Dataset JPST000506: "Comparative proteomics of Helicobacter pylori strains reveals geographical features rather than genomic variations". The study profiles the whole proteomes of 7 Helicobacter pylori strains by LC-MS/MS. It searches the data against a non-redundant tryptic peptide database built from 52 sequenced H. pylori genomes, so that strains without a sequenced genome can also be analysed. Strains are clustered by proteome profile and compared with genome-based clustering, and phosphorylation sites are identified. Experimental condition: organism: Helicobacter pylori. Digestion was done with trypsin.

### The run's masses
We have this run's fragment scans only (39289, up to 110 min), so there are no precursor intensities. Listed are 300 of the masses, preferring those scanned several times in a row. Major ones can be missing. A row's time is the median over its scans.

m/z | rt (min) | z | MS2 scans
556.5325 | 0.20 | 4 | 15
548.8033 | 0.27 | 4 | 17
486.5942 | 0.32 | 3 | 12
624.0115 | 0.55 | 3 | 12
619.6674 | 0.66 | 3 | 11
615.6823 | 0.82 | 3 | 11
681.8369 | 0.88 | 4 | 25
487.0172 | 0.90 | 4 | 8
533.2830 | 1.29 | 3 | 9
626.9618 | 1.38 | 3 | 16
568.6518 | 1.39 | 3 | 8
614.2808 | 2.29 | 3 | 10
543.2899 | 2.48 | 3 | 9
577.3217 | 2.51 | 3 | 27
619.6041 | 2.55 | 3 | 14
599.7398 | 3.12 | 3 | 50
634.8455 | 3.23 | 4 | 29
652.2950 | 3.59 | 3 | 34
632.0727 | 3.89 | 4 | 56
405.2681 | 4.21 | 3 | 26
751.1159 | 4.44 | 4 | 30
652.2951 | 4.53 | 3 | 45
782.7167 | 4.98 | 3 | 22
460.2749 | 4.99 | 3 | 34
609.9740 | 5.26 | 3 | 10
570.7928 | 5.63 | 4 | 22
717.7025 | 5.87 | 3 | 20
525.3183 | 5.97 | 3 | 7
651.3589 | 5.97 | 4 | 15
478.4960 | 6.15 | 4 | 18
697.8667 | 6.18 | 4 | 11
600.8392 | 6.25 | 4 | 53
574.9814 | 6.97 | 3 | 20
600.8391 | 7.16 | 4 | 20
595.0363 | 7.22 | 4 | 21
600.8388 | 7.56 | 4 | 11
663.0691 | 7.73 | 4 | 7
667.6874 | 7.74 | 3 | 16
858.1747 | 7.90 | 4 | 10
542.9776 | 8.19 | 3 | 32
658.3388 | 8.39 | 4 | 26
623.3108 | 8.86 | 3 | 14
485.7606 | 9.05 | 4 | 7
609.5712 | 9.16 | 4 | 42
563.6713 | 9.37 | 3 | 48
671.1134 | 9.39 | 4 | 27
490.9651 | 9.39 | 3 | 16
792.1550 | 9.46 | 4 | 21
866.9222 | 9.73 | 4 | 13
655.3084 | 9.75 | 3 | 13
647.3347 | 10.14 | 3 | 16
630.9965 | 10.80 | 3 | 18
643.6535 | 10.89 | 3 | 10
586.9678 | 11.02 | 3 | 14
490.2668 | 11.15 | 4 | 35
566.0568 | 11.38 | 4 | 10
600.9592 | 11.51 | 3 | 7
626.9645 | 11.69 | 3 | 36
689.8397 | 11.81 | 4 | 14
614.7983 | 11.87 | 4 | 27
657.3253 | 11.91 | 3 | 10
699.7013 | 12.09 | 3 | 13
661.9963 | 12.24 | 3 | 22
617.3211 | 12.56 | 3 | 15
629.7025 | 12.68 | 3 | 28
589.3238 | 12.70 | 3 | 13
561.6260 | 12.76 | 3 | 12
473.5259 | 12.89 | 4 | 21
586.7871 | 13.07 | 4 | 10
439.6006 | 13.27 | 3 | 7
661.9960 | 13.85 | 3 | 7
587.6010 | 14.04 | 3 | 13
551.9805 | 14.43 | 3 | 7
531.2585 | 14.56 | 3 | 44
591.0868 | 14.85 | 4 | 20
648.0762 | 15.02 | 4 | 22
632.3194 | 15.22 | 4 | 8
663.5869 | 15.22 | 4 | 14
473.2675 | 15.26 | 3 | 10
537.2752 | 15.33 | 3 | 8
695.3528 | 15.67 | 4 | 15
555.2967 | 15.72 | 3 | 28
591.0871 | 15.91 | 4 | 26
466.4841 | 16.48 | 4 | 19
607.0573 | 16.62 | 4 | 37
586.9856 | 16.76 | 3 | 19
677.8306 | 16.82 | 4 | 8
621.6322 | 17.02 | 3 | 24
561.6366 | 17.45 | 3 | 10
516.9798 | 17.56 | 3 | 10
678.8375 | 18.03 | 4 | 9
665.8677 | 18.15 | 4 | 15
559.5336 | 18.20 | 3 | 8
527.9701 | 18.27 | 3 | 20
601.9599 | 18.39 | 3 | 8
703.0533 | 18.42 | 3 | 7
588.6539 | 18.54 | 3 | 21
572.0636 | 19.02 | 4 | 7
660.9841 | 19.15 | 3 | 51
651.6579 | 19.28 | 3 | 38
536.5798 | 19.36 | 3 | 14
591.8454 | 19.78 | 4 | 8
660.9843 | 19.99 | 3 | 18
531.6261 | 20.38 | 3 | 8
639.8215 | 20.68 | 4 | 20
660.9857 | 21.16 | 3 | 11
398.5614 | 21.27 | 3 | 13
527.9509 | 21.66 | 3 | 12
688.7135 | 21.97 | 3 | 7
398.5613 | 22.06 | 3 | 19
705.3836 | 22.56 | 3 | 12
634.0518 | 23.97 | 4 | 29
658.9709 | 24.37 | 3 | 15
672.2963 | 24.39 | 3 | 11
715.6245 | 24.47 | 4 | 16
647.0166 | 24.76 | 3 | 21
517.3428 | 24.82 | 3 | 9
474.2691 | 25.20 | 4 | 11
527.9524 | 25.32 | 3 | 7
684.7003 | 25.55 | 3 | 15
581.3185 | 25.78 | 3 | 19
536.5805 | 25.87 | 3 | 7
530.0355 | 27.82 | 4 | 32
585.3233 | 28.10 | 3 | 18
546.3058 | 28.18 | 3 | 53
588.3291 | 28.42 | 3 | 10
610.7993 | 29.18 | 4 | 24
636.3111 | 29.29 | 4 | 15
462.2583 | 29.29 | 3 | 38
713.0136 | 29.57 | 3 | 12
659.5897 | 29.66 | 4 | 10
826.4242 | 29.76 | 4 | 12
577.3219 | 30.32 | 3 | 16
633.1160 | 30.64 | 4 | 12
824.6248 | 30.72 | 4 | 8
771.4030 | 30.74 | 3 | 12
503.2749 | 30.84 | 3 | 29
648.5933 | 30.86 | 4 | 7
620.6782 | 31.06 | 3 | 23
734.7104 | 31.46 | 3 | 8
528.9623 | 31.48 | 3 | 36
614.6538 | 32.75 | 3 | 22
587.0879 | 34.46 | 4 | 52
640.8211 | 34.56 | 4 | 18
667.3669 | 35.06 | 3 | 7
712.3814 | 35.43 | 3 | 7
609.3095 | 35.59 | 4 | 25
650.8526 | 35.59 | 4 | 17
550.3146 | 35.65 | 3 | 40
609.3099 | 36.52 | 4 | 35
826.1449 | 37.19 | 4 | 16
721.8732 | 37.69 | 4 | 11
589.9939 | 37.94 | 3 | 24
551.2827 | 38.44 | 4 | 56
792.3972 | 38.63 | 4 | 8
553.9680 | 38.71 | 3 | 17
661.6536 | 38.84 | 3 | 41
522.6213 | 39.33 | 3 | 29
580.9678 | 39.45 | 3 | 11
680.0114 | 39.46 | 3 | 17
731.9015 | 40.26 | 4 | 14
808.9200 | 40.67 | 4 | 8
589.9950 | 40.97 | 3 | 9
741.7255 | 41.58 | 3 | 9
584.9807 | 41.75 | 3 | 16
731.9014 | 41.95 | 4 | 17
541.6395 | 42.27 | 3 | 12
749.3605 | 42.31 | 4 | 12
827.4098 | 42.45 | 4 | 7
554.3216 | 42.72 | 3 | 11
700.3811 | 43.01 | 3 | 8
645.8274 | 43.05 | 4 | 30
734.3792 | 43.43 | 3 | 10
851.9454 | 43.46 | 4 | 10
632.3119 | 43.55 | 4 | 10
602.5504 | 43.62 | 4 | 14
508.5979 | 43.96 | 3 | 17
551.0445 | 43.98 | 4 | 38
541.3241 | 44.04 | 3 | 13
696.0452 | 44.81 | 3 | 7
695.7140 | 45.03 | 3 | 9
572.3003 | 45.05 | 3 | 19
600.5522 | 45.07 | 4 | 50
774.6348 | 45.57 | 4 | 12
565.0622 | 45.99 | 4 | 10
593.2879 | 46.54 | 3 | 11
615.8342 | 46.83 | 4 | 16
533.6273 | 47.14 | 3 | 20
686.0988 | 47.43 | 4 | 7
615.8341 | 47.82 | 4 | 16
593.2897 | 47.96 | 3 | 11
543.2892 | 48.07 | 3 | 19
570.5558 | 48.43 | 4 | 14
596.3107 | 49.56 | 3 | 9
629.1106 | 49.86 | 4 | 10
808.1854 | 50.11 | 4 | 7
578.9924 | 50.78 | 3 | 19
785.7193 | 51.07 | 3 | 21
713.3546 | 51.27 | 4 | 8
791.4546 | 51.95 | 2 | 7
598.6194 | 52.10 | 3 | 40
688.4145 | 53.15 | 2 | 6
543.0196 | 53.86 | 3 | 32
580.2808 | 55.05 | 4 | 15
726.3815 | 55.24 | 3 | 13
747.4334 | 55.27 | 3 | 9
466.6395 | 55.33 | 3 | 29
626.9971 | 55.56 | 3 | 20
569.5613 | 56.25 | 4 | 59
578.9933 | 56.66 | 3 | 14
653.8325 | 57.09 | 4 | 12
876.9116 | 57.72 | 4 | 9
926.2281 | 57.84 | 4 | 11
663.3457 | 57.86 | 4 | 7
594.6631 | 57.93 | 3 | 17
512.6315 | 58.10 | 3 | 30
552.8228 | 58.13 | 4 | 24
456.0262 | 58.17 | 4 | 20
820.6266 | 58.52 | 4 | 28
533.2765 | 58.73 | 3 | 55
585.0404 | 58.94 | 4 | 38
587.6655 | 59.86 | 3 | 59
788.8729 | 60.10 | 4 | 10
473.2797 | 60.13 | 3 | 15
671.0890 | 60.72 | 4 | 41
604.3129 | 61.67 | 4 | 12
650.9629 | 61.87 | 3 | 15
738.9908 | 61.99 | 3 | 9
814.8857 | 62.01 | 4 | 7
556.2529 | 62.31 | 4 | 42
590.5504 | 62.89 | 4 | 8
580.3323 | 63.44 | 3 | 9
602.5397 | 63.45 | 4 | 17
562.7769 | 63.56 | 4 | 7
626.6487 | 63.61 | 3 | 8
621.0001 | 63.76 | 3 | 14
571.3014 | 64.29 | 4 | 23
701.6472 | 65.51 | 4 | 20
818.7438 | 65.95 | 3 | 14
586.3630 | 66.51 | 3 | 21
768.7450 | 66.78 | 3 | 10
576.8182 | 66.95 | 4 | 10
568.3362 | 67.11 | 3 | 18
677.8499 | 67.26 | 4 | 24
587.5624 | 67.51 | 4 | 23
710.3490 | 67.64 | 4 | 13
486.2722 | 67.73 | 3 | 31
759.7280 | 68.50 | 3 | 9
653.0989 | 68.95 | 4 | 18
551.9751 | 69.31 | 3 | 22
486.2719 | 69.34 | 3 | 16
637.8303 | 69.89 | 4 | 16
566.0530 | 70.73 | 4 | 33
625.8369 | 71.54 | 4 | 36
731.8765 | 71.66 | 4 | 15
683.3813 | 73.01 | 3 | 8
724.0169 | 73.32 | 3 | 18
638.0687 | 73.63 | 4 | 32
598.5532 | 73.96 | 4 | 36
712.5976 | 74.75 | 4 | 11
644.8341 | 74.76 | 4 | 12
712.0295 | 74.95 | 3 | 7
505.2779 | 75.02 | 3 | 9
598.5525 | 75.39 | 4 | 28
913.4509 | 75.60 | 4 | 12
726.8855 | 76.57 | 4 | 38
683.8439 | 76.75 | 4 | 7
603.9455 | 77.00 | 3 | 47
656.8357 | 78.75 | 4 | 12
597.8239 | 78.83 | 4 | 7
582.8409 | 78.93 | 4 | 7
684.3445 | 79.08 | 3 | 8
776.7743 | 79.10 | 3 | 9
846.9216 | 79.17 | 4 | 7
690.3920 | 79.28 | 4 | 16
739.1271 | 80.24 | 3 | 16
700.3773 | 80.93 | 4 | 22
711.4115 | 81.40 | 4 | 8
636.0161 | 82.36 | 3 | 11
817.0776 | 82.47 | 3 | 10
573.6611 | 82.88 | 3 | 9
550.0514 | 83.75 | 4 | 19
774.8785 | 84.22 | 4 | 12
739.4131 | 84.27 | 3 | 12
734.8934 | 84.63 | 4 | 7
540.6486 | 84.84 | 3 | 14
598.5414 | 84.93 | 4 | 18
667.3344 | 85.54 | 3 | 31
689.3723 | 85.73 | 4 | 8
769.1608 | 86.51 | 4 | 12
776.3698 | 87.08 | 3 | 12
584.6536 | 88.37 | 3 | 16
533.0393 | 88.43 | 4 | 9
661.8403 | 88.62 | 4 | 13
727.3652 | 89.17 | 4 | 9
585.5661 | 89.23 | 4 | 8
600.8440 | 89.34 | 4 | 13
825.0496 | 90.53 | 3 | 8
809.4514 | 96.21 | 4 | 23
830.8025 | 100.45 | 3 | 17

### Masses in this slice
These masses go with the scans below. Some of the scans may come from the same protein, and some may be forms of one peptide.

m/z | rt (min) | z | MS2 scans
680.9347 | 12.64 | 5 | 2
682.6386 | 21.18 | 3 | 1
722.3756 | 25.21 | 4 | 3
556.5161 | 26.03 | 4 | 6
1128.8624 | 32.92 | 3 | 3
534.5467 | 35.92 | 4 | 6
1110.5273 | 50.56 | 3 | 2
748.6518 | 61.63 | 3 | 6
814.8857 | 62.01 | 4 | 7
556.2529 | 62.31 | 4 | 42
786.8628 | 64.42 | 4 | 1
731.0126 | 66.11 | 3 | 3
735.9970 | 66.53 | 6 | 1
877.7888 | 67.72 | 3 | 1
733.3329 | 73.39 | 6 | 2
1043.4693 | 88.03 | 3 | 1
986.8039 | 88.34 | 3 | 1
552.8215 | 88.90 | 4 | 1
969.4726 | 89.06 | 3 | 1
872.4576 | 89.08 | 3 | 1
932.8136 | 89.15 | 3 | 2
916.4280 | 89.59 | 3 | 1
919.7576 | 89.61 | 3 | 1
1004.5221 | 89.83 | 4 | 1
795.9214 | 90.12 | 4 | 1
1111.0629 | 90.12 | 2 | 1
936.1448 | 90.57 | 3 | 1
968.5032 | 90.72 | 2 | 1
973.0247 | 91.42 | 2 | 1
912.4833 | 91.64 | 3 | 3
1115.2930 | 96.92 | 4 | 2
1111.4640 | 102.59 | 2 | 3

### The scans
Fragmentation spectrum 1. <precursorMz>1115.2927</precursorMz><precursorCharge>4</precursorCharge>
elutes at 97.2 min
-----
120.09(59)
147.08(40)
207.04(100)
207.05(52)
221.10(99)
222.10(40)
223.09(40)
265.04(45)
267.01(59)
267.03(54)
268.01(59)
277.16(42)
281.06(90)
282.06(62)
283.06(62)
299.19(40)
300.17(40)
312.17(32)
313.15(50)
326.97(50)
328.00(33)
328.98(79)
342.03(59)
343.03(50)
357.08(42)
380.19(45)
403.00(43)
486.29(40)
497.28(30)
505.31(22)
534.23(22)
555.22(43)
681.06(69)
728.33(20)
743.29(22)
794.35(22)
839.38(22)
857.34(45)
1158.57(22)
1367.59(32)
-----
Interpretation: no reliable match

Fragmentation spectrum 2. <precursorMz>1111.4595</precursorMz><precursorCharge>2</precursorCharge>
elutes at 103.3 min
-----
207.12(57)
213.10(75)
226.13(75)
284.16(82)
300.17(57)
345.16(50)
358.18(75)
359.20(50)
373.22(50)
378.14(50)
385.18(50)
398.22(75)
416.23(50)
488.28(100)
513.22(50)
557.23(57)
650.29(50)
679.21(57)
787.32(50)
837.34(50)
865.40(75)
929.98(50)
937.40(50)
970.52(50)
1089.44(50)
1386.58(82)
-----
Interpretation: unidentified

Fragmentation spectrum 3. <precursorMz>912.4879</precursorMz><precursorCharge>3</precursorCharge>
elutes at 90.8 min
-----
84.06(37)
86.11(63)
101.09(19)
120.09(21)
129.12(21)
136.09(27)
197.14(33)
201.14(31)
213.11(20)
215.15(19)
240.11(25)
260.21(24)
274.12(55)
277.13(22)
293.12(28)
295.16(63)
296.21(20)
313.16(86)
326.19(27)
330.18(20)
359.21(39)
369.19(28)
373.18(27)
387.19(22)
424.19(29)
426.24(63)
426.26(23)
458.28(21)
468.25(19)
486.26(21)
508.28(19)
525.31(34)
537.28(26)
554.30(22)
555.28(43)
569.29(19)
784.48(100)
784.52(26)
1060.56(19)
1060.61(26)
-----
Interpretation: VSEGIISLYEQLTEIFEPSQLVLK
Assignment confidence: toss-up, 60%
Next best: something unlisted (toss-up, 40%)
Protein: DEAD-box ATP-dependent RNA helicase RhpA (rhpA, O25029), if the peptide is right
Fragment annotation:
| m/z | ion |
|---|---|
| 784.48 | y7 |
| 1060.61 | y9 |
| 373.18 | b4 |
| 486.26 | b5 |
| 1060.56 | y18-NH3 2+ |
| 468.25 | b5-H2O |

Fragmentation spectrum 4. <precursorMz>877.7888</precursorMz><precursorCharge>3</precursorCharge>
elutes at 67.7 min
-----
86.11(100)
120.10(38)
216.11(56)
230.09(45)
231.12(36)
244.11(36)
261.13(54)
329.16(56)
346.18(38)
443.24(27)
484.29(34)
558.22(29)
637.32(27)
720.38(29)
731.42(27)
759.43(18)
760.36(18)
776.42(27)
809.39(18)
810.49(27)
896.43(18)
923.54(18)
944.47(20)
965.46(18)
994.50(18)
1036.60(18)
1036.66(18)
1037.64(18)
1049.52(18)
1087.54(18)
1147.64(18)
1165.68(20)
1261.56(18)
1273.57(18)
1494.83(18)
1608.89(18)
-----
Interpretation: NDVALM(ox)ISYGGESLELLNLVSHLK
Assignment confidence: very likely, 90%
Protein: a variant or close relative of KpsF/GutQ family sugar-phosphate isomerase (HK440_07725, A0AAE7DVZ1)
Fragment annotation:
| m/z | ion |
|---|---|
| 484.29 | y4 |
| 810.49 | y7 |
| 923.54 | y8 |
| 1036.66 | y9 |
| 1165.68 | y10 |
| 1494.83 | y13 |
| 776.42 | y14 2+ |
| 1608.89 | y15 |
| 329.16 | b3 |
| 1147.64 | y10-H2O |
| 443.24 | int. SLEL |

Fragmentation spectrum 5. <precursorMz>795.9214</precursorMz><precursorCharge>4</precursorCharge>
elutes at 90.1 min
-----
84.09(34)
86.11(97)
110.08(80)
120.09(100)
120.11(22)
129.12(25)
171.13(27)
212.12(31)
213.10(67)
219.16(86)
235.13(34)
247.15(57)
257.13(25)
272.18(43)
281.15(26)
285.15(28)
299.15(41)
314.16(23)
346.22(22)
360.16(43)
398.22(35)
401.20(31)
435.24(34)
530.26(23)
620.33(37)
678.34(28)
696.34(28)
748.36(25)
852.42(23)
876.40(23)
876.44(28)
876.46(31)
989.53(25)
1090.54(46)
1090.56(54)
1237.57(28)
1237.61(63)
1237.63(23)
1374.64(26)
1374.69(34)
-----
Interpretation: VFVFPDFLGLLPNSFLHFTLGAQNAYPR
Assignment confidence: very likely, 90%
Protein: Triosephosphate isomerase (tpiA, A0A7K1NY68)
Fragment annotation:
| m/z | ion |
|---|---|
| 435.24 | y3 |
| 620.33 | y5 |
| 748.36 | y6 |
| 876.44 | y8 |
| 989.53 | y9 |
| 1090.56 | y10 |
| 1237.63 | y11 |
| 1374.69 | y12 |
| 346.22 | b3 |
| 852.42 | b7 |
| 129.12 | R immonium |

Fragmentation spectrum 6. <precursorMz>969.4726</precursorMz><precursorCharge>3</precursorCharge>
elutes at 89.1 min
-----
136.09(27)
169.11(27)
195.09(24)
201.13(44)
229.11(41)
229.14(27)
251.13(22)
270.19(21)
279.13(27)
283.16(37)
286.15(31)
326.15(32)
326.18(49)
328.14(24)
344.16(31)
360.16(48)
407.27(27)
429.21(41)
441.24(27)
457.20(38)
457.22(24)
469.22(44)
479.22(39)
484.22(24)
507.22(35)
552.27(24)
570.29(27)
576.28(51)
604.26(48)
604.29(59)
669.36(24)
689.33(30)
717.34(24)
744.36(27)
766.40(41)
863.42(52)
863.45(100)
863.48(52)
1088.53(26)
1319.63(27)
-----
Interpretation: GVETDLVEIPANWYLDDLPPMMFIK
Assignment confidence: toss-up, 60%
Next best: something unlisted (toss-up, 40%)
Protein: Peptidoglycan deacetylase (pgdA, O25080), if the peptide is right
Fragment annotation:
| m/z | ion |
|---|---|
| 407.27 | y3 |
| 669.36 | y5 |
| 766.40 | y6 |
| 863.45 | y7 |
| 1319.63 | y11 |
| 1088.53 | y18-NH3 2+ |
| 484.22 | b5-H2O |

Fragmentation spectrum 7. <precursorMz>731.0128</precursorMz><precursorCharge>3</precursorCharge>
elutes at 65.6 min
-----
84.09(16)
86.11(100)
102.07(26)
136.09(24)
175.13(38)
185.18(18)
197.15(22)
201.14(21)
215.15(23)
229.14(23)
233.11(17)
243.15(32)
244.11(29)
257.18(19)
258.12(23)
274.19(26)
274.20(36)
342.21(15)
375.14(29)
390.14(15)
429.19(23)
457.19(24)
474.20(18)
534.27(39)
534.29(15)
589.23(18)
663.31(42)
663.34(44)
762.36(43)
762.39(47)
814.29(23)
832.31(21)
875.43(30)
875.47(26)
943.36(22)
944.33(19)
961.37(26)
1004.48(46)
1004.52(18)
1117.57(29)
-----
Interpretation: QDMVDDQELLELVEMEVR
Assignment confidence: near certain, 99%
Protein: Elongation factor Tu (tuf, P56003)
Fragment annotation:
| m/z | ion |
|---|---|
| 274.19 | y2 |
| 534.27 | y4 |
| 663.31 | y5 |
| 762.39 | y6 |
| 875.47 | y7 |
| 1004.52 | y8 |
| 1117.57 | y9 |
| 375.14 | b3 |
| 474.20 | b4 |
| 589.23 | b5 |
| 832.31 | b7 |
| 961.37 | b8 |
| 457.19 | b4-NH3 |
| 814.29 | b7-H2O |
| 943.36 | b8-H2O |
| 944.33 | b8-NH3 |

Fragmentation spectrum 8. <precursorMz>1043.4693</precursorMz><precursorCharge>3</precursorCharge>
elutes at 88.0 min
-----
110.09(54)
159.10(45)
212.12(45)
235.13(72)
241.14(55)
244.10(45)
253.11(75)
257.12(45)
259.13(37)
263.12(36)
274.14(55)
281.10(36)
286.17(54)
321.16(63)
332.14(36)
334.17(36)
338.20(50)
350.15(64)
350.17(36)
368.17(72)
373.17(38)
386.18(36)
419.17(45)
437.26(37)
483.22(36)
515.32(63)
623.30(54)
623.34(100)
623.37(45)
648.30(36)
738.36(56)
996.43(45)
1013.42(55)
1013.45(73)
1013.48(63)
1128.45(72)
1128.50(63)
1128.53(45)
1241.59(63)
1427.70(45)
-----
Interpretation: SPNSFGFVSPHDIGQMWIDQFDWVYR
Assignment confidence: very likely, 90%
Protein: Peptidoglycan deacetylase (pgdA, O25080)
Fragment annotation:
| m/z | ion |
|---|---|
| 338.20 | y2 |
| 437.26 | y3 |
| 623.34 | y4 |
| 738.36 | y5 |
| 1013.48 | y7 |
| 1128.50 | y8 |
| 1241.59 | y9 |
| 1427.70 | y10 |
| 386.18 | b4 |
| 321.16 | y2-NH3 |
| 996.43 | y7-NH3 |
| 368.17 | b4-H2O |
| 350.15 | int. PHD |

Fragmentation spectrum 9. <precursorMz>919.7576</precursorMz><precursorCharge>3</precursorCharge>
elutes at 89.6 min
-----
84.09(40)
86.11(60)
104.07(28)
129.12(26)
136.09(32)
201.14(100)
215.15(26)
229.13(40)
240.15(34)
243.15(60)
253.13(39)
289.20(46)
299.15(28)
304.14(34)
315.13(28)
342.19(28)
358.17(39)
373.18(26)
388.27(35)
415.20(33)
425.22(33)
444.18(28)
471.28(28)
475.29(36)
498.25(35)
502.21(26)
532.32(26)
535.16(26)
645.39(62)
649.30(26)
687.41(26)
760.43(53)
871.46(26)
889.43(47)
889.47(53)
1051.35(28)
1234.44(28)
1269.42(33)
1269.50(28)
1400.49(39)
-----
Interpretation: AAGTSFC(cam)MNEAEMIELIEDIGSVAAK
Assignment confidence: very likely, 90%
Protein: a variant or close relative of Cyclic dehypoxanthine futalosine synthase (mqnC, A0A1A9H8C2)
Fragment annotation:
| m/z | ion |
|---|---|
| 289.20 | y3 |
| 388.27 | y4 |
| 475.29 | y5 |
| 532.32 | y6 |
| 645.39 | y7 |
| 760.43 | y8 |
| 889.47 | y9 |
| 1269.50 | b12 |
| 1400.49 | b13 |
| 871.46 | y9-H2O |
| 315.13 | int. NEA |
| 358.17 | int. IED |
| 373.18 | int. DIGS |
| 444.18 | int. NEAE |

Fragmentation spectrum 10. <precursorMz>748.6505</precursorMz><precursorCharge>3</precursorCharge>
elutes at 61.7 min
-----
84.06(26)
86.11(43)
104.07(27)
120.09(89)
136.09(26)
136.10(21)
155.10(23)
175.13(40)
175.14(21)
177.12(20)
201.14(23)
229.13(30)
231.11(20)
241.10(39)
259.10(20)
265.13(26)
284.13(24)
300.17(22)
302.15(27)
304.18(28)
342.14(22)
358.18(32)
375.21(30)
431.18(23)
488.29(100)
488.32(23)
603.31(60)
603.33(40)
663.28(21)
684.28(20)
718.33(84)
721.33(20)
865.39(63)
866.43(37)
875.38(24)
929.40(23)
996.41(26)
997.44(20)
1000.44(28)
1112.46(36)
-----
Interpretation: ATEEIYEGFADMFDDLAER with a sodium ion in place of a proton (+21.982 Da); the site is not settled
Assignment confidence: toss-up, 40%
Next best: something unlisted (toss-up, 60%)
Protein: a variant or close relative of DNA protection during starvation protein (dps, P43313), if the peptide is right
Fragment annotation:
| m/z | ion |
|---|---|
| 375.21 | y3 |
| 488.29 | y4 |
| 603.31 | y5 |
| 718.33 | y6 |
| 865.39 | y7 |
| 996.41 | y8 |
| 302.15 | b3 |
| 431.18 | b4 |
| 358.18 | y3-NH3 |
| 284.13 | b3-H2O |
| 875.38 | b8-H2O |

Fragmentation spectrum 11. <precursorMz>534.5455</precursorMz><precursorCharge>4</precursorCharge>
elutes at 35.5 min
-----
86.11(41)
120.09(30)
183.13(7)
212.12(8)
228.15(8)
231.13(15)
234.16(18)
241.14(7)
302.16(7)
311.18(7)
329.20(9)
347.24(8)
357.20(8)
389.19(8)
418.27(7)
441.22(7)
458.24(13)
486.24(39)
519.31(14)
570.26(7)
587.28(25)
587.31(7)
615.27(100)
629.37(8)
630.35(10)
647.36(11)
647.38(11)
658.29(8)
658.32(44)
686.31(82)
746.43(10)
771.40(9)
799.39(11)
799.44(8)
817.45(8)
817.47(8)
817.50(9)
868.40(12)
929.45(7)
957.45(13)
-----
Interpretation: REAEEAISAFTLAVQTALSK
Assignment confidence: near certain, 99%
Protein: a variant or close relative of DNA-binding protein HU (hup, Q9ZL08)
Fragment annotation:
| m/z | ion |
|---|---|
| 347.24 | y3 |
| 418.27 | y4 |
| 519.31 | y5 |
| 647.36 | y6 |
| 746.43 | y7 |
| 817.47 | y8 |
| 357.20 | b3 |
| 486.24 | b4 |
| 615.27 | b5 |
| 686.31 | b6 |
| 799.39 | b7 |
| 957.45 | b9 |
| 629.37 | y6-H2O |
| 630.35 | y6-NH3 |
| 799.44 | y8-H2O |
| 868.40 | b8-H2O |
| 329.20 | a3 |
| 458.24 | a4 |
| 587.28 | a5 |
| 658.32 | a6 |
| 771.40 | a7 |

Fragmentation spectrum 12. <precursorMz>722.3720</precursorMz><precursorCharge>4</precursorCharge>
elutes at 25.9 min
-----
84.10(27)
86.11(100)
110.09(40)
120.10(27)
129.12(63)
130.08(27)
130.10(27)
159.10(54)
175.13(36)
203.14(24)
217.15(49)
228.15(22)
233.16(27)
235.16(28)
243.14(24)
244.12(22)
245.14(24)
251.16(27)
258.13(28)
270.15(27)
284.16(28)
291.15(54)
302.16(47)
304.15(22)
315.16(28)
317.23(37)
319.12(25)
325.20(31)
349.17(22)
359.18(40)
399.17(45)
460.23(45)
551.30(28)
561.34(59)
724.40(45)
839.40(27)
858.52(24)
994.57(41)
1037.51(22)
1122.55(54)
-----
Interpretation: NPIIIHYDAWWGAVKPWDYPFGLK
Assignment confidence: toss-up, 60%
Next best: something unlisted (toss-up, 40%)
Protein: Glycosyltransferase family 8 protein (F7218_06430, A0A7K1P199), if the peptide is right
Fragment annotation:
| m/z | ion |
|---|---|
| 561.34 | y5 |
| 724.40 | y6 |
| 1122.55 | y9 |
| 1037.51 | b9 |

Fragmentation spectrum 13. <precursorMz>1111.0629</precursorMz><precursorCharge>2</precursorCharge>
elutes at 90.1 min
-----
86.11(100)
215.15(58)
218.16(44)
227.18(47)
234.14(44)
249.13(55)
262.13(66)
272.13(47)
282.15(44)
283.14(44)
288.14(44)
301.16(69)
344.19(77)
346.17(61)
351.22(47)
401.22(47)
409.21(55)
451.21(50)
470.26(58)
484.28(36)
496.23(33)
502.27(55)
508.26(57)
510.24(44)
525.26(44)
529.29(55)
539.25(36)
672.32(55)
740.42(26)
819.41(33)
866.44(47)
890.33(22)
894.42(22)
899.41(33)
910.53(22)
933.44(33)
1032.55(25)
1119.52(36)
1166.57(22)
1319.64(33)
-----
Interpretation: LTFNALLESLSVNFFQSYK
Assignment confidence: very likely, 90%
Protein: Uncharacterized protein (F7218_07385, A0A7K1P208)
Fragment annotation:
| m/z | ion |
|---|---|
| 525.26 | y4 |
| 672.32 | y5 |
| 819.41 | y6 |
| 933.44 | y7 |
| 1032.55 | y8 |
| 1119.52 | y9 |
| 1319.64 | y11 |
| 344.19 | b3-H2O |
| 529.29 | b5-H2O |

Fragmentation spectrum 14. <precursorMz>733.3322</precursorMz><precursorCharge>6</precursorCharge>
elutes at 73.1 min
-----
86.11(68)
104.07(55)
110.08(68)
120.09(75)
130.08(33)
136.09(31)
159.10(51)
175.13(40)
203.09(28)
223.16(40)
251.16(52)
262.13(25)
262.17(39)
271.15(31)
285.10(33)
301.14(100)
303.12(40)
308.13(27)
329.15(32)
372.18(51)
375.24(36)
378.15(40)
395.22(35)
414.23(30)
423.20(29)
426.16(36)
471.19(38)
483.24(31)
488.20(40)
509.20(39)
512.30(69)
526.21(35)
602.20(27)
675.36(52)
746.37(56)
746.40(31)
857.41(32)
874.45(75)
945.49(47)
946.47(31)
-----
Interpretation: MGNANMIDSMIHDGLWDAFNDYHMGITADNVAQAYHISR
Assignment confidence: toss-up, 60%
Next best: something unlisted (toss-up, 40%)
Protein: Acetyl-CoA C-acetyltransferase (EC518_04185, A0A438XPS7), if the peptide is right
Fragment annotation:
| m/z | ion |
|---|---|
| 375.24 | y3 |
| 512.30 | y4 |
| 675.36 | y5 |
| 746.40 | y6 |
| 874.45 | y7 |
| 945.49 | y8 |
| 303.12 | b3 |
| 488.20 | b5 |
| 857.41 | y7-NH3 |
| 285.10 | b3-H2O |
| 602.20 | b6-NH3 |
| 329.15 | int. DNV |
| 372.18 | int. AYH |
| 414.23 | int. YHI |
| 423.20 | int. IHDG |

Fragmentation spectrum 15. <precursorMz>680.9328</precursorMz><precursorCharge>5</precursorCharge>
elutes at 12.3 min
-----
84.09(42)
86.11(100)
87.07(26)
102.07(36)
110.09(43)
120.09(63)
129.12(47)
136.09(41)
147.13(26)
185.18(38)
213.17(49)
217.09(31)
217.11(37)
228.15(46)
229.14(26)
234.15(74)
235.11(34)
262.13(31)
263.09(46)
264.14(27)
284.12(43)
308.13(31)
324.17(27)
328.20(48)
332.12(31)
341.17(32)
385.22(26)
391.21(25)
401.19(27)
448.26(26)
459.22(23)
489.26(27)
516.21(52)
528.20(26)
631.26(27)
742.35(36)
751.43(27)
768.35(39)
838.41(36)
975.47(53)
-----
Interpretation: VIDM(ox)SSGYLNLNFVEPSSEDIVHSFGVDVSK
Assignment confidence: toss-up, 60%
Next best: something unlisted (toss-up, 40%)
Protein: a variant or close relative of Neuraminyllactose-binding hemagglutinin (HPATCC43504_01196, A0AAD1G3T1), if the peptide is right
Fragment annotation:
| m/z | ion |
|---|---|
| 234.15 | y2 |
| 448.26 | y4 |
| 751.43 | y7 |
| 213.17 | b2 |
| 328.20 | b3 |
| 308.13 | int. SGY |
| 324.17 | int. VHS |
| 332.12 | int. SED |
| 391.21 | int. YLN |
| 489.26 | int. NLNF |
| 516.21 | int. PSSED |

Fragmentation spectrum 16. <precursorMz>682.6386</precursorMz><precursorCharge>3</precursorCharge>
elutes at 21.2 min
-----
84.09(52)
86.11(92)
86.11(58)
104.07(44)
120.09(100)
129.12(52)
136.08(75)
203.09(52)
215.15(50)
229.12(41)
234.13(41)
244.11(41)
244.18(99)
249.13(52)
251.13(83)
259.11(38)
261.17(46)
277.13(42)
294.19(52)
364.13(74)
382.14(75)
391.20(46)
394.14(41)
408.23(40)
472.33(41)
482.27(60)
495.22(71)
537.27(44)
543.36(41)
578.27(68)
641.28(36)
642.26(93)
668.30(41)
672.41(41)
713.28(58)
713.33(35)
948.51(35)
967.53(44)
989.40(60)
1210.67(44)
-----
Interpretation: DEHLM(ox)AFELEFMENFK
Assignment confidence: near certain, 99%
Protein: Flagellar motor protein (BB413_06225, A0A024C633)
Fragment annotation:
| m/z | ion |
|---|---|
| 294.19 | y2 |
| 408.23 | y3 |
| 537.27 | y4 |
| 668.30 | y5 |
| 382.14 | b3 |
| 495.22 | b4 |
| 642.26 | b5 |
| 713.28 | b6 |
| 989.40 | b8 |
| 391.20 | y3-NH3 |
| 364.13 | b3-H2O |
| 578.27 | b5-CH4SO |

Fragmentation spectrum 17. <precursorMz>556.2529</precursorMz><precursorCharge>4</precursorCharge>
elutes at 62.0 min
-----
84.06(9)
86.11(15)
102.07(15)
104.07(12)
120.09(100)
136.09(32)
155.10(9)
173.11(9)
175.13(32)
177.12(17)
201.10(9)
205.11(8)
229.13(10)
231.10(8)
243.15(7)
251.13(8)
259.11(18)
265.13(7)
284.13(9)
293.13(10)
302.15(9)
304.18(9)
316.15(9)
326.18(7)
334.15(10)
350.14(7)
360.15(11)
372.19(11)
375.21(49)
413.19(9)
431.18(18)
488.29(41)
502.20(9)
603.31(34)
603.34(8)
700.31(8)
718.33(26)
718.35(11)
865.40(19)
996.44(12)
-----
Interpretation: ATEEIYEGFADMFDDLAER
Assignment confidence: very likely, 90%
Protein: a variant or close relative of DNA protection during starvation protein (dps, P43313)
Fragment annotation:
| m/z | ion |
|---|---|
| 375.21 | y3 |
| 488.29 | y4 |
| 603.31 | y5 |
| 302.15 | y5 2+ |
| 718.33 | y6 |
| 865.40 | y7 |
| 996.44 | y8 |
| 431.18 | b4 |
| 700.31 | y6-H2O |
| 284.13 | b3-H2O |
| 360.15 | int. TEE |

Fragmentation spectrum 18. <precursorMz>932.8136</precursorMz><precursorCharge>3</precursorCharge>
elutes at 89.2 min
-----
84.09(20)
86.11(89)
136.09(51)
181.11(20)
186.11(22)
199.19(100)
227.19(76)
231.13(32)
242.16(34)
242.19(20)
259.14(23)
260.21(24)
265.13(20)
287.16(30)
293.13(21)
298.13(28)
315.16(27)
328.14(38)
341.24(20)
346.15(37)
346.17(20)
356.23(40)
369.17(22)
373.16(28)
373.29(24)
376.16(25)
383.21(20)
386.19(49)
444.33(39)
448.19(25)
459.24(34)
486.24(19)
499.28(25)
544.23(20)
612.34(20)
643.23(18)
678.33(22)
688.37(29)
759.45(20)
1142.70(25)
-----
Interpretation: LLEFNADTPTM(ox)LYETAVIQWALLK
Assignment confidence: toss-up, 60%
Next best: something unlisted (toss-up, 40%)
Protein: Acid--amine ligase YgiC (ygiC, A0AAD1G4H9), if the peptide is right
Fragment annotation:
| m/z | ion |
|---|---|
| 373.29 | y3 |
| 444.33 | y4 |
| 1142.70 | y10 |
| 356.23 | b3 |
| 688.37 | b6 |
| 242.19 | y2-H2O |

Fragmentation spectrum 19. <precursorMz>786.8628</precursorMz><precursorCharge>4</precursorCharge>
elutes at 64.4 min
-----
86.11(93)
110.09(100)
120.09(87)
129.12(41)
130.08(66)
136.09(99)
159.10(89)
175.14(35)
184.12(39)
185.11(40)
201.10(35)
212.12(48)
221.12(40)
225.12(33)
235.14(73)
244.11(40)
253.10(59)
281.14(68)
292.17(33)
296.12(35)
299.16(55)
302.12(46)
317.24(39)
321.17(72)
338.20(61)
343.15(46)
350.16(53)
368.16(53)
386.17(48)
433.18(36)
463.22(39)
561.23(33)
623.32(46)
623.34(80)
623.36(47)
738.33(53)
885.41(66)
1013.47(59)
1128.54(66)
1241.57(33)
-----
Relative to scan 8, this peptide measures about 16.04 Da heavier. Recurring here: that scan's b4, y7 and y9.
Interpretation: SPNSFGFVSPHDIGQM(ox)WIDQFDWVYR
Assignment confidence: toss-up, 60%
Next best: something unlisted (toss-up, 40%)
Protein: Peptidoglycan deacetylase (pgdA, O25080), if the peptide is right
Fragment annotation:
| m/z | ion |
|---|---|
| 623.32 | y4 |
| 738.33 | y5 |
| 885.41 | y6 |
| 1013.47 | y7 |
| 1128.54 | y8 |
| 1241.57 | y9 |
| 386.17 | b4 |
| 281.14 | b3-H2O |
| 368.16 | b4-H2O |
| 299.16 | int. IGQ |
| 463.22 | int. PHDI |

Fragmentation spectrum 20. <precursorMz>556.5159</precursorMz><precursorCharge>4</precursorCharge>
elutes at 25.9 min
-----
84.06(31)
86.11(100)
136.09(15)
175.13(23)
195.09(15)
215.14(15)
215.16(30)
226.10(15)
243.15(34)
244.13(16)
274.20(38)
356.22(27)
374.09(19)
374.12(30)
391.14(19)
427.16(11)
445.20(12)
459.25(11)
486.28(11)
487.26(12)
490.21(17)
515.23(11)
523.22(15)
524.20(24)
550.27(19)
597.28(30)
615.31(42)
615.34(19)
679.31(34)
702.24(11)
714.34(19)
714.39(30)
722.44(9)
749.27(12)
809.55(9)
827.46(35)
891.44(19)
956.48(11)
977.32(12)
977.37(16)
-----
Interpretation: QDM(ox)VDDQELLELVEM(ox)EVR
Assignment confidence: very likely, 90%
Protein: Elongation factor Tu (tuf, P56003)
Fragment annotation:
| m/z | ion |
|---|---|
| 550.27 | y4 |
| 679.31 | y5 |
| 891.44 | y7 |
| 391.14 | b3 |
| 490.21 | b4 |
| 977.37 | b8 |
| 615.31 | y5-CH4SO |
| 714.39 | y6-CH4SO |
| 615.34 | y10-NH3 2+ |
| 374.09 | b3-NH3 |
| 702.24 | b6-H2O |

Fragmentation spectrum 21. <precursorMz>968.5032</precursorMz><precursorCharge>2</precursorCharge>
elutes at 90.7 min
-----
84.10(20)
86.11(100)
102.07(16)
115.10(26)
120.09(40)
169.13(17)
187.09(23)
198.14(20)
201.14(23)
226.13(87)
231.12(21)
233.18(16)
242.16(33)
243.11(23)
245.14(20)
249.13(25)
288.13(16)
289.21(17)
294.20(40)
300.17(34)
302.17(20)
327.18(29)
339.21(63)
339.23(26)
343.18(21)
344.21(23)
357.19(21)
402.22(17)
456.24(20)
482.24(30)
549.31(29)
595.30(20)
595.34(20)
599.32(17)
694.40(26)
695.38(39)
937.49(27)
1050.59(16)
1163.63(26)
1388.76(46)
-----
Interpretation: ADLFTPQLINEVIGMFK
Assignment confidence: very likely, 90%
Protein: Ribonucleoside-diphosphate reductase subunit beta (nrdB, P55983)
Fragment annotation:
| m/z | ion |
|---|---|
| 482.24 | y4 |
| 694.40 | y6 |
| 937.49 | y8 |
| 1050.59 | y9 |
| 1163.63 | y10 |
| 1388.76 | y12 |

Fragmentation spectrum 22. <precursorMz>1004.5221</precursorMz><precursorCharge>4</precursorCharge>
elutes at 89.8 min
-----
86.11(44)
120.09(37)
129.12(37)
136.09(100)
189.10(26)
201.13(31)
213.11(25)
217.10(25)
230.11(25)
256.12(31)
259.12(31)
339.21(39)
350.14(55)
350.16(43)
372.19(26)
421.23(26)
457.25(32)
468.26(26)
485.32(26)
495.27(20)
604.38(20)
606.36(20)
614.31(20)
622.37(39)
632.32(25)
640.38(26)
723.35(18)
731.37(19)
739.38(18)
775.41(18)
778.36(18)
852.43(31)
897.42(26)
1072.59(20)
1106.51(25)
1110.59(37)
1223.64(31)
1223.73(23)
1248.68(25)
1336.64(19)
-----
Interpretation: DAYVLSYEEIDQKIEELLAIGGTQILFQGGVHPQLK
Assignment confidence: toss-up, 60%
Next best: something unlisted (toss-up, 40%)
Protein: Cyclic dehypoxanthine futalosine synthase (mqnC, A0A1A9H8C2), if the peptide is right
Fragment annotation:
| m/z | ion |
|---|---|
| 485.32 | y4 |
| 622.37 | y5 |
| 1110.59 | y10 |
| 1223.73 | y11 |
| 350.14 | b3 |

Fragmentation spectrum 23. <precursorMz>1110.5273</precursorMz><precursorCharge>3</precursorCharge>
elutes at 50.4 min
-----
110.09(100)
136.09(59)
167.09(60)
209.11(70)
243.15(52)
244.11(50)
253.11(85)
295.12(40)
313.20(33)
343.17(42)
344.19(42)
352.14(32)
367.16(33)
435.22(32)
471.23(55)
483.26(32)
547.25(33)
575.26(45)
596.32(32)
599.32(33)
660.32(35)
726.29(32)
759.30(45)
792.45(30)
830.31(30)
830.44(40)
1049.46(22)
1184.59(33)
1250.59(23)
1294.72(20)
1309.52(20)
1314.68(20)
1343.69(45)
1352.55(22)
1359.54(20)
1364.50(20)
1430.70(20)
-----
Interpretation: unassigned

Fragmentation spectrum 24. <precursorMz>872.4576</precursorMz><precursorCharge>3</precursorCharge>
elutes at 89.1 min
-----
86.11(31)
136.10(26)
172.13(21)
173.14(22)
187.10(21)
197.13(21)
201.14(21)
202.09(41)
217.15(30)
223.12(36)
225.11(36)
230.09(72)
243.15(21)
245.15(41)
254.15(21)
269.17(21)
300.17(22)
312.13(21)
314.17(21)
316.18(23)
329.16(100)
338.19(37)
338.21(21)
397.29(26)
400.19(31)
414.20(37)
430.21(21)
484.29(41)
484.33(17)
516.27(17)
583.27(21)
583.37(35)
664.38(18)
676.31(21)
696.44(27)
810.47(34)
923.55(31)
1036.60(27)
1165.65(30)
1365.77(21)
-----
Against scan 4, the neutral mass is about 15.99 Da lighter. The peaks in common include that scan's y4, y7, y8 and y10.
Interpretation: NDVALMISYGGESLELLNLVSHLK
Assignment confidence: very likely, 90%
Protein: a variant or close relative of KpsF/GutQ family sugar-phosphate isomerase (HK440_07725, A0AAE7DVZ1)
Fragment annotation:
| m/z | ion |
|---|---|
| 484.29 | y4 |
| 583.37 | y5 |
| 696.44 | y6 |
| 810.47 | y7 |
| 923.55 | y8 |
| 1036.60 | y9 |
| 1165.65 | y10 |
| 1365.77 | y12 |
| 400.19 | b4 |
| 312.13 | b3-NH3 |

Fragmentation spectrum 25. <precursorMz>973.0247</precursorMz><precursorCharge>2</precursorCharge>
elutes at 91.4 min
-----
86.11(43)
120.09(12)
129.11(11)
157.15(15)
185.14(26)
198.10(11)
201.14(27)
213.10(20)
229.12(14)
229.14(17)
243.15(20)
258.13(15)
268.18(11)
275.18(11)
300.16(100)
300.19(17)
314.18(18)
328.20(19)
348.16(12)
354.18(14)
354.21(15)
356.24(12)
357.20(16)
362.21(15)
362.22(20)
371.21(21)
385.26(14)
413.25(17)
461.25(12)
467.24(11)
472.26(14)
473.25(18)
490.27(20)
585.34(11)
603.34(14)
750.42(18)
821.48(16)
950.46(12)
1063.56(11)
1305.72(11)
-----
Interpretation: ALDLVQELLEAFLQSGAK
Assignment confidence: near certain, 99%
Protein: Porphobilinogen deaminase (hemC, A0ABD7CAS7)
Fragment annotation:
| m/z | ion |
|---|---|
| 275.18 | y3 |
| 362.21 | y4 |
| 490.27 | y5 |
| 603.34 | y6 |
| 750.42 | y7 |
| 821.48 | y8 |
| 950.46 | y9 |
| 1063.56 | y10 |
| 1305.72 | y12 |
| 300.16 | b3 |
| 413.25 | b4 |
| 472.26 | y5-H2O |
| 473.25 | y5-NH3 |
| 585.34 | y6-H2O |
| 467.24 | y9-NH3 2+ |
| 348.16 | int. EAF |
| 461.25 | int. LEAF |

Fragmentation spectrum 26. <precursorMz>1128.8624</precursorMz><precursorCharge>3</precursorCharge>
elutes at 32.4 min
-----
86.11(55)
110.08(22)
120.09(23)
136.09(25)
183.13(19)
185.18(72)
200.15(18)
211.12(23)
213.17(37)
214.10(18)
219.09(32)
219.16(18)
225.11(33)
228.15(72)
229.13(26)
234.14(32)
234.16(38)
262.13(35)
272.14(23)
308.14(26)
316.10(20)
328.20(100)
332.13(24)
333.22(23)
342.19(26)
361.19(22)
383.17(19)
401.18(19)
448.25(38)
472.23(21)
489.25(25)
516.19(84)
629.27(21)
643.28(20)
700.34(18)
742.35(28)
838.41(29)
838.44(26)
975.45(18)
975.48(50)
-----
Interpretation: VIDMSSGYLNLNFVEPSSEDIVHSFGVDVSK
Assignment confidence: toss-up, 60%
Next best: something unlisted (toss-up, 40%)
Protein: a variant or close relative of Neuraminyllactose-binding hemagglutinin (HPATCC43504_01196, A0AAD1G3T1), if the peptide is right
Fragment annotation:
| m/z | ion |
|---|---|
| 234.14 | y2 |
| 333.22 | y3 |
| 448.25 | y4 |
| 838.44 | y8 |
| 975.48 | y9 |
| 328.20 | b3 |

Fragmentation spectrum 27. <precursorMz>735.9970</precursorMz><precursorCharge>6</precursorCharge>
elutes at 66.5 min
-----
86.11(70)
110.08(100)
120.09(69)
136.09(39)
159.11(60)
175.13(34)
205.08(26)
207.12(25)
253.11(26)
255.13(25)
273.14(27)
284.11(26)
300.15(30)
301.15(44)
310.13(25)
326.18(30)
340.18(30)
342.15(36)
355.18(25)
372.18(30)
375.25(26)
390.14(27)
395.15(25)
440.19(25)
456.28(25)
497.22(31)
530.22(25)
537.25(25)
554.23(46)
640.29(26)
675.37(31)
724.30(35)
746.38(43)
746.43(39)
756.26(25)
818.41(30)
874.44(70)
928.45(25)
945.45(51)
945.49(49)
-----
Interpretation: M(ox)GNANMIDSMIHDGLWDAFNDYHMGITADNVAQAYHISR
Assignment confidence: long shot, 20%
Next best: MGNANMIDSMIHDGLWDAFNDYHM(ox)GITADNVAQAYHISR (long shot, 15%); MGNANMIDSM(ox)IHDGLWDAFNDYHMGITADNVAQAYHISR (long shot, 15%); MGNANM(ox)IDSMIHDGLWDAFNDYHMGITADNVAQAYHISR (long shot, 15%); something unlisted (long shot, 35%)
Too few site-determining ions to place the modification firmly.
Protein: Acetyl-CoA C-acetyltransferase (EC518_04185, A0A438XPS7), if the peptide is right
Fragment annotation (top candidate):
| m/z | ion |
|---|---|
| 375.25 | y3 |
| 675.37 | y5 |
| 746.38 | y6 |
| 874.44 | y7 |
| 945.49 | y8 |
| 390.14 | b4 |
| 928.45 | y8-NH3 |
| 440.19 | b5-CH4SO |

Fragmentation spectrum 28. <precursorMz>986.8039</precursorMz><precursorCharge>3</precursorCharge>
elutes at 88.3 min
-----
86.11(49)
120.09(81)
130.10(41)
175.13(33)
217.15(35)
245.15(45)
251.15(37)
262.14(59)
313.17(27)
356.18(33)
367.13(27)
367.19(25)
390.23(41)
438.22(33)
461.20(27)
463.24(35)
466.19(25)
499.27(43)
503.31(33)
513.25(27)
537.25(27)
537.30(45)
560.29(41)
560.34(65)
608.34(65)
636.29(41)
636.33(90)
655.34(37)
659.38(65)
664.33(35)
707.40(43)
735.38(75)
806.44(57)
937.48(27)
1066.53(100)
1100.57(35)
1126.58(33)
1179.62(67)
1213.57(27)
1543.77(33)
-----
Interpretation: AVAGEAHVPFFSMGGSSFIEMFVGLGASR
Assignment confidence: very likely, 90%
Protein: ATP-dependent zinc metalloprotease FtsH (ftsH, P71408)
Fragment annotation:
| m/z | ion |
|---|---|
| 262.14 | y2 |
| 503.31 | y5 |
| 659.38 | y7 |
| 806.44 | y8 |
| 937.48 | y9 |
| 1066.53 | y10 |
| 1179.62 | y11 |
| 499.27 | b6 |
| 636.33 | b7 |
| 735.38 | b8 |
| 1126.58 | b11 |
| 1213.57 | b12 |
| 655.34 | y12-NH3 2+ |

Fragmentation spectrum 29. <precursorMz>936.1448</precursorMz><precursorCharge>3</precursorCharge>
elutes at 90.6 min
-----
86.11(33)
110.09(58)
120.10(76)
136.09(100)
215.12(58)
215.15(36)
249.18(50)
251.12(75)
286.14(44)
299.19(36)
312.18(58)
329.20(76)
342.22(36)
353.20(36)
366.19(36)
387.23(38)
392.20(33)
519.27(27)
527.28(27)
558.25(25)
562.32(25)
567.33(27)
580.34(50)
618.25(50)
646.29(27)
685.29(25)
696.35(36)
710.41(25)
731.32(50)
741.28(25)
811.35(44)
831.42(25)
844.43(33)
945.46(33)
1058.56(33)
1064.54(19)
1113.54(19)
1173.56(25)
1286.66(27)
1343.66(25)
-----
Interpretation: LYDYAQGILNALQGLDLTIIC(cam)EPGR
Assignment confidence: very likely, 90%
Protein: Diaminopimelate decarboxylase (lysA, A0AAD1DCT8)
Fragment annotation:
| m/z | ion |
|---|---|
| 329.20 | y3 |
| 618.25 | y5 |
| 731.32 | y6 |
| 366.19 | y6 2+ |
| 844.43 | y7 |
| 945.46 | y8 |
| 1058.56 | y9 |
| 1173.56 | y10 |
| 1286.66 | y11 |
| 1343.66 | y12 |
| 811.35 | b7 |
| 215.12 | y2-NH3 |
| 286.14 | int. GLD |

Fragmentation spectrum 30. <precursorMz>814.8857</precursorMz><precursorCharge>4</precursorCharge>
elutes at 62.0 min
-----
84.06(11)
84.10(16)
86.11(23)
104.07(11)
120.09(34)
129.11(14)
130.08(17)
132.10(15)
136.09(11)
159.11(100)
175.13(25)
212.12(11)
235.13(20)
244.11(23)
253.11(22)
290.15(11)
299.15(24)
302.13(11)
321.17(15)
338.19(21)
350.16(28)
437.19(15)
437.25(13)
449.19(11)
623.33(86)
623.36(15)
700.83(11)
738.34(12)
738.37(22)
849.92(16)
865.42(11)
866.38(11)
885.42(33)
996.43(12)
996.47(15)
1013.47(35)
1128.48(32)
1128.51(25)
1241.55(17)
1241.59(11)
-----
Relative to scan 8, this peptide measures about 128.13 Da heavier. Shared peaks include that scan's y2, y3, y4, y5, y7, y8 and y9.
Interpretation: KSPNSFGFVSPHDIGQMWIDQFDWVYR
Assignment confidence: very likely, 90%
Protein: Peptidoglycan deacetylase (pgdA, O25080)
Fragment annotation:
| m/z | ion |
|---|---|
| 338.19 | y2 |
| 437.25 | y3 |
| 623.33 | y4 |
| 738.37 | y5 |
| 885.42 | y6 |
| 1013.47 | y7 |
| 1128.51 | y8 |
| 1241.59 | y9 |
| 865.42 | b8 |
| 700.83 | b13 2+ |
| 849.92 | b16 2+ |
| 996.47 | y7-NH3 |
| 449.19 | int. FDW |
| 129.11 | R immonium |

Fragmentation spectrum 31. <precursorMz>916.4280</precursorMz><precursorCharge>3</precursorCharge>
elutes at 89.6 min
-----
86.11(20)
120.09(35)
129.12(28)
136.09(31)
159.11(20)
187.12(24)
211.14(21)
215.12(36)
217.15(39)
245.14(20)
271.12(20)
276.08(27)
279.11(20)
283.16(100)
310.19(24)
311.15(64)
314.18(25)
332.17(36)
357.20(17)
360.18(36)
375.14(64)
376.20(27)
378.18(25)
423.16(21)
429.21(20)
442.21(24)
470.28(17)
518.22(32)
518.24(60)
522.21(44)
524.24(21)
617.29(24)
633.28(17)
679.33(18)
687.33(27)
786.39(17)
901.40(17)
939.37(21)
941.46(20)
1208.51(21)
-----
Interpretation: YFIDPFSADVSVVVFC(cam)DVYDVYK
Assignment confidence: very likely, 90%
Protein: Glutamine synthetase (glnA, P94845)
Fragment annotation:
| m/z | ion |
|---|---|
| 687.33 | y5 |
| 786.39 | y6 |
| 901.40 | y7 |
| 1208.51 | y9 |
| 311.15 | b2 |
| 941.46 | b8 |
| 442.21 | y7-H2O 2+ |
| 522.21 | y8-H2O 2+ |

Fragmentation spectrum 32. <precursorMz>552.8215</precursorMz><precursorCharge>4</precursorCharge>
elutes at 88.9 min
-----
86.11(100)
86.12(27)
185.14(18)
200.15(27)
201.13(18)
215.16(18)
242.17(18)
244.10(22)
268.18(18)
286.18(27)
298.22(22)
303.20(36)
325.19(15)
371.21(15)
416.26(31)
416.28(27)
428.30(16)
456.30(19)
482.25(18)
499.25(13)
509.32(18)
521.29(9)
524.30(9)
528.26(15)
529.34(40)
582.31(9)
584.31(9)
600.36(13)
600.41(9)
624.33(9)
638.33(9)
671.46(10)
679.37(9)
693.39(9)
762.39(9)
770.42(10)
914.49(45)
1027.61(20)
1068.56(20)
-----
Interpretation: LTAGLAGADLANIINEAALLAGR
Assignment confidence: very likely, 90%
Protein: ATP-dependent zinc metalloprotease FtsH (ftsH, P71408)
Fragment annotation:
| m/z | ion |
|---|---|
| 416.26 | y4 |
| 529.34 | y5 |
| 600.36 | y6 |
| 914.49 | y9 |
| 1027.61 | y10 |
| 286.18 | b3 |
| 770.42 | b9 |
| 1068.56 | b12 |
| 325.19 | b4-H2O |
| 509.32 | b6-H2O |

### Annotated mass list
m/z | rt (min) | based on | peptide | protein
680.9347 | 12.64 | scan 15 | VIDM(ox)SSGYLNLNFVEPSSEDIVHSFGVDVSK (uncertain) | a variant or close relative of Neuraminyllactose-binding hemagglutinin (A0AAD1G3T1), if the peptide is right
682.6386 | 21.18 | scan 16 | DEHLM(ox)AFELEFMENFK | Flagellar motor protein (A0A024C633)
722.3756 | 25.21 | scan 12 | NPIIIHYDAWWGAVKPWDYPFGLK (uncertain) | Glycosyltransferase family 8 protein (A0A7K1P199), if the peptide is right
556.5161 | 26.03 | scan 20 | QDM(ox)VDDQELLELVEM(ox)EVR | tuf
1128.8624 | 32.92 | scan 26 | VIDMSSGYLNLNFVEPSSEDIVHSFGVDVSK (uncertain) | a variant or close relative of Neuraminyllactose-binding hemagglutinin (A0AAD1G3T1), if the peptide is right
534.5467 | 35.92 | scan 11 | REAEEAISAFTLAVQTALSK | a variant or close relative of hup
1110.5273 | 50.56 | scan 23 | unlabelled | -
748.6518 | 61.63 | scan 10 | ATEEIYEGFADMFDDLAER, carrying a sodium ion in place of a proton (+21.982 Da) at an undetermined site (only a guess) | a variant or close relative of dps, if the peptide is right
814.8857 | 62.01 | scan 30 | KSPNSFGFVSPHDIGQMWIDQFDWVYR | pgdA
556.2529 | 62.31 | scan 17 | ATEEIYEGFADMFDDLAER | a variant or close relative of dps
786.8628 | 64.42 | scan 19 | SPNSFGFVSPHDIGQM(ox)WIDQFDWVYR (uncertain) | pgdA, if the peptide is right
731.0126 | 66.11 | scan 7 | QDMVDDQELLELVEMEVR | tuf
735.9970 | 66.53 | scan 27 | M(ox)GNANMIDSMIHDGLWDAFNDYHMGITADNVAQAYHISR (only a guess) | Acetyl-CoA C-acetyltransferase (A0A438XPS7), if the peptide is right
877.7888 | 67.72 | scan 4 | NDVALM(ox)ISYGGESLELLNLVSHLK | a variant or close relative of KpsF/GutQ family sugar-phosphate isomerase (A0AAE7DVZ1)
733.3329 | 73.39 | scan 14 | MGNANMIDSMIHDGLWDAFNDYHMGITADNVAQAYHISR (uncertain) | Acetyl-CoA C-acetyltransferase (A0A438XPS7), if the peptide is right
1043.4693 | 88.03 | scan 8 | SPNSFGFVSPHDIGQMWIDQFDWVYR | pgdA
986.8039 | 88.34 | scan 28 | AVAGEAHVPFFSMGGSSFIEMFVGLGASR | ftsH
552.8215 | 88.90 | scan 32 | LTAGLAGADLANIINEAALLAGR | ftsH
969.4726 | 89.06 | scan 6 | GVETDLVEIPANWYLDDLPPMMFIK (uncertain) | pgdA, if the peptide is right
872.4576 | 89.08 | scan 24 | NDVALMISYGGESLELLNLVSHLK | a variant or close relative of KpsF/GutQ family sugar-phosphate isomerase (A0AAE7DVZ1)
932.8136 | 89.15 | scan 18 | LLEFNADTPTM(ox)LYETAVIQWALLK (uncertain) | ygiC, if the peptide is right
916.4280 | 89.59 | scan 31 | YFIDPFSADVSVVVFC(cam)DVYDVYK | glnA
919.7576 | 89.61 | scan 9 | AAGTSFC(cam)MNEAEMIELIEDIGSVAAK | a variant or close relative of mqnC
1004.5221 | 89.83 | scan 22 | DAYVLSYEEIDQKIEELLAIGGTQILFQGGVHPQLK (uncertain) | mqnC, if the peptide is right
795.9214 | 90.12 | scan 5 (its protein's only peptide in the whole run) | VFVFPDFLGLLPNSFLHFTLGAQNAYPR | tpiA (rests on one peptide)
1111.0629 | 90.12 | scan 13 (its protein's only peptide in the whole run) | LTFNALLESLSVNFFQSYK | Uncharacterized protein (A0A7K1P208) (rests on one peptide)
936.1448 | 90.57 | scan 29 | LYDYAQGILNALQGLDLTIIC(cam)EPGR | lysA
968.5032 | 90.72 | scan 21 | ADLFTPQLINEVIGMFK | nrdB
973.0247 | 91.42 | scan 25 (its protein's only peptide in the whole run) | ALDLVQELLEAFLQSGAK | hemC (rests on one peptide)
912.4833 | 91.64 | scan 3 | VSEGIISLYEQLTEIFEPSQLVLK (uncertain) | rhpA, if the peptide is right
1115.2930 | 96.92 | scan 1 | unlabelled | -
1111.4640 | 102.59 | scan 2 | unlabelled | -

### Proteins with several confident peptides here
- Scans 8 and 30: 2 peptides of Peptidoglycan deacetylase (pgdA, O25080). These scans cover residues 209-235 of its 293 residues. Scans 6 and 19 may belong here too.
- Scans 28 and 32: 2 peptides of ATP-dependent zinc metalloprotease FtsH (ftsH, P71408). These scans cover residues 222-250 and 372-394 of its 632 residues.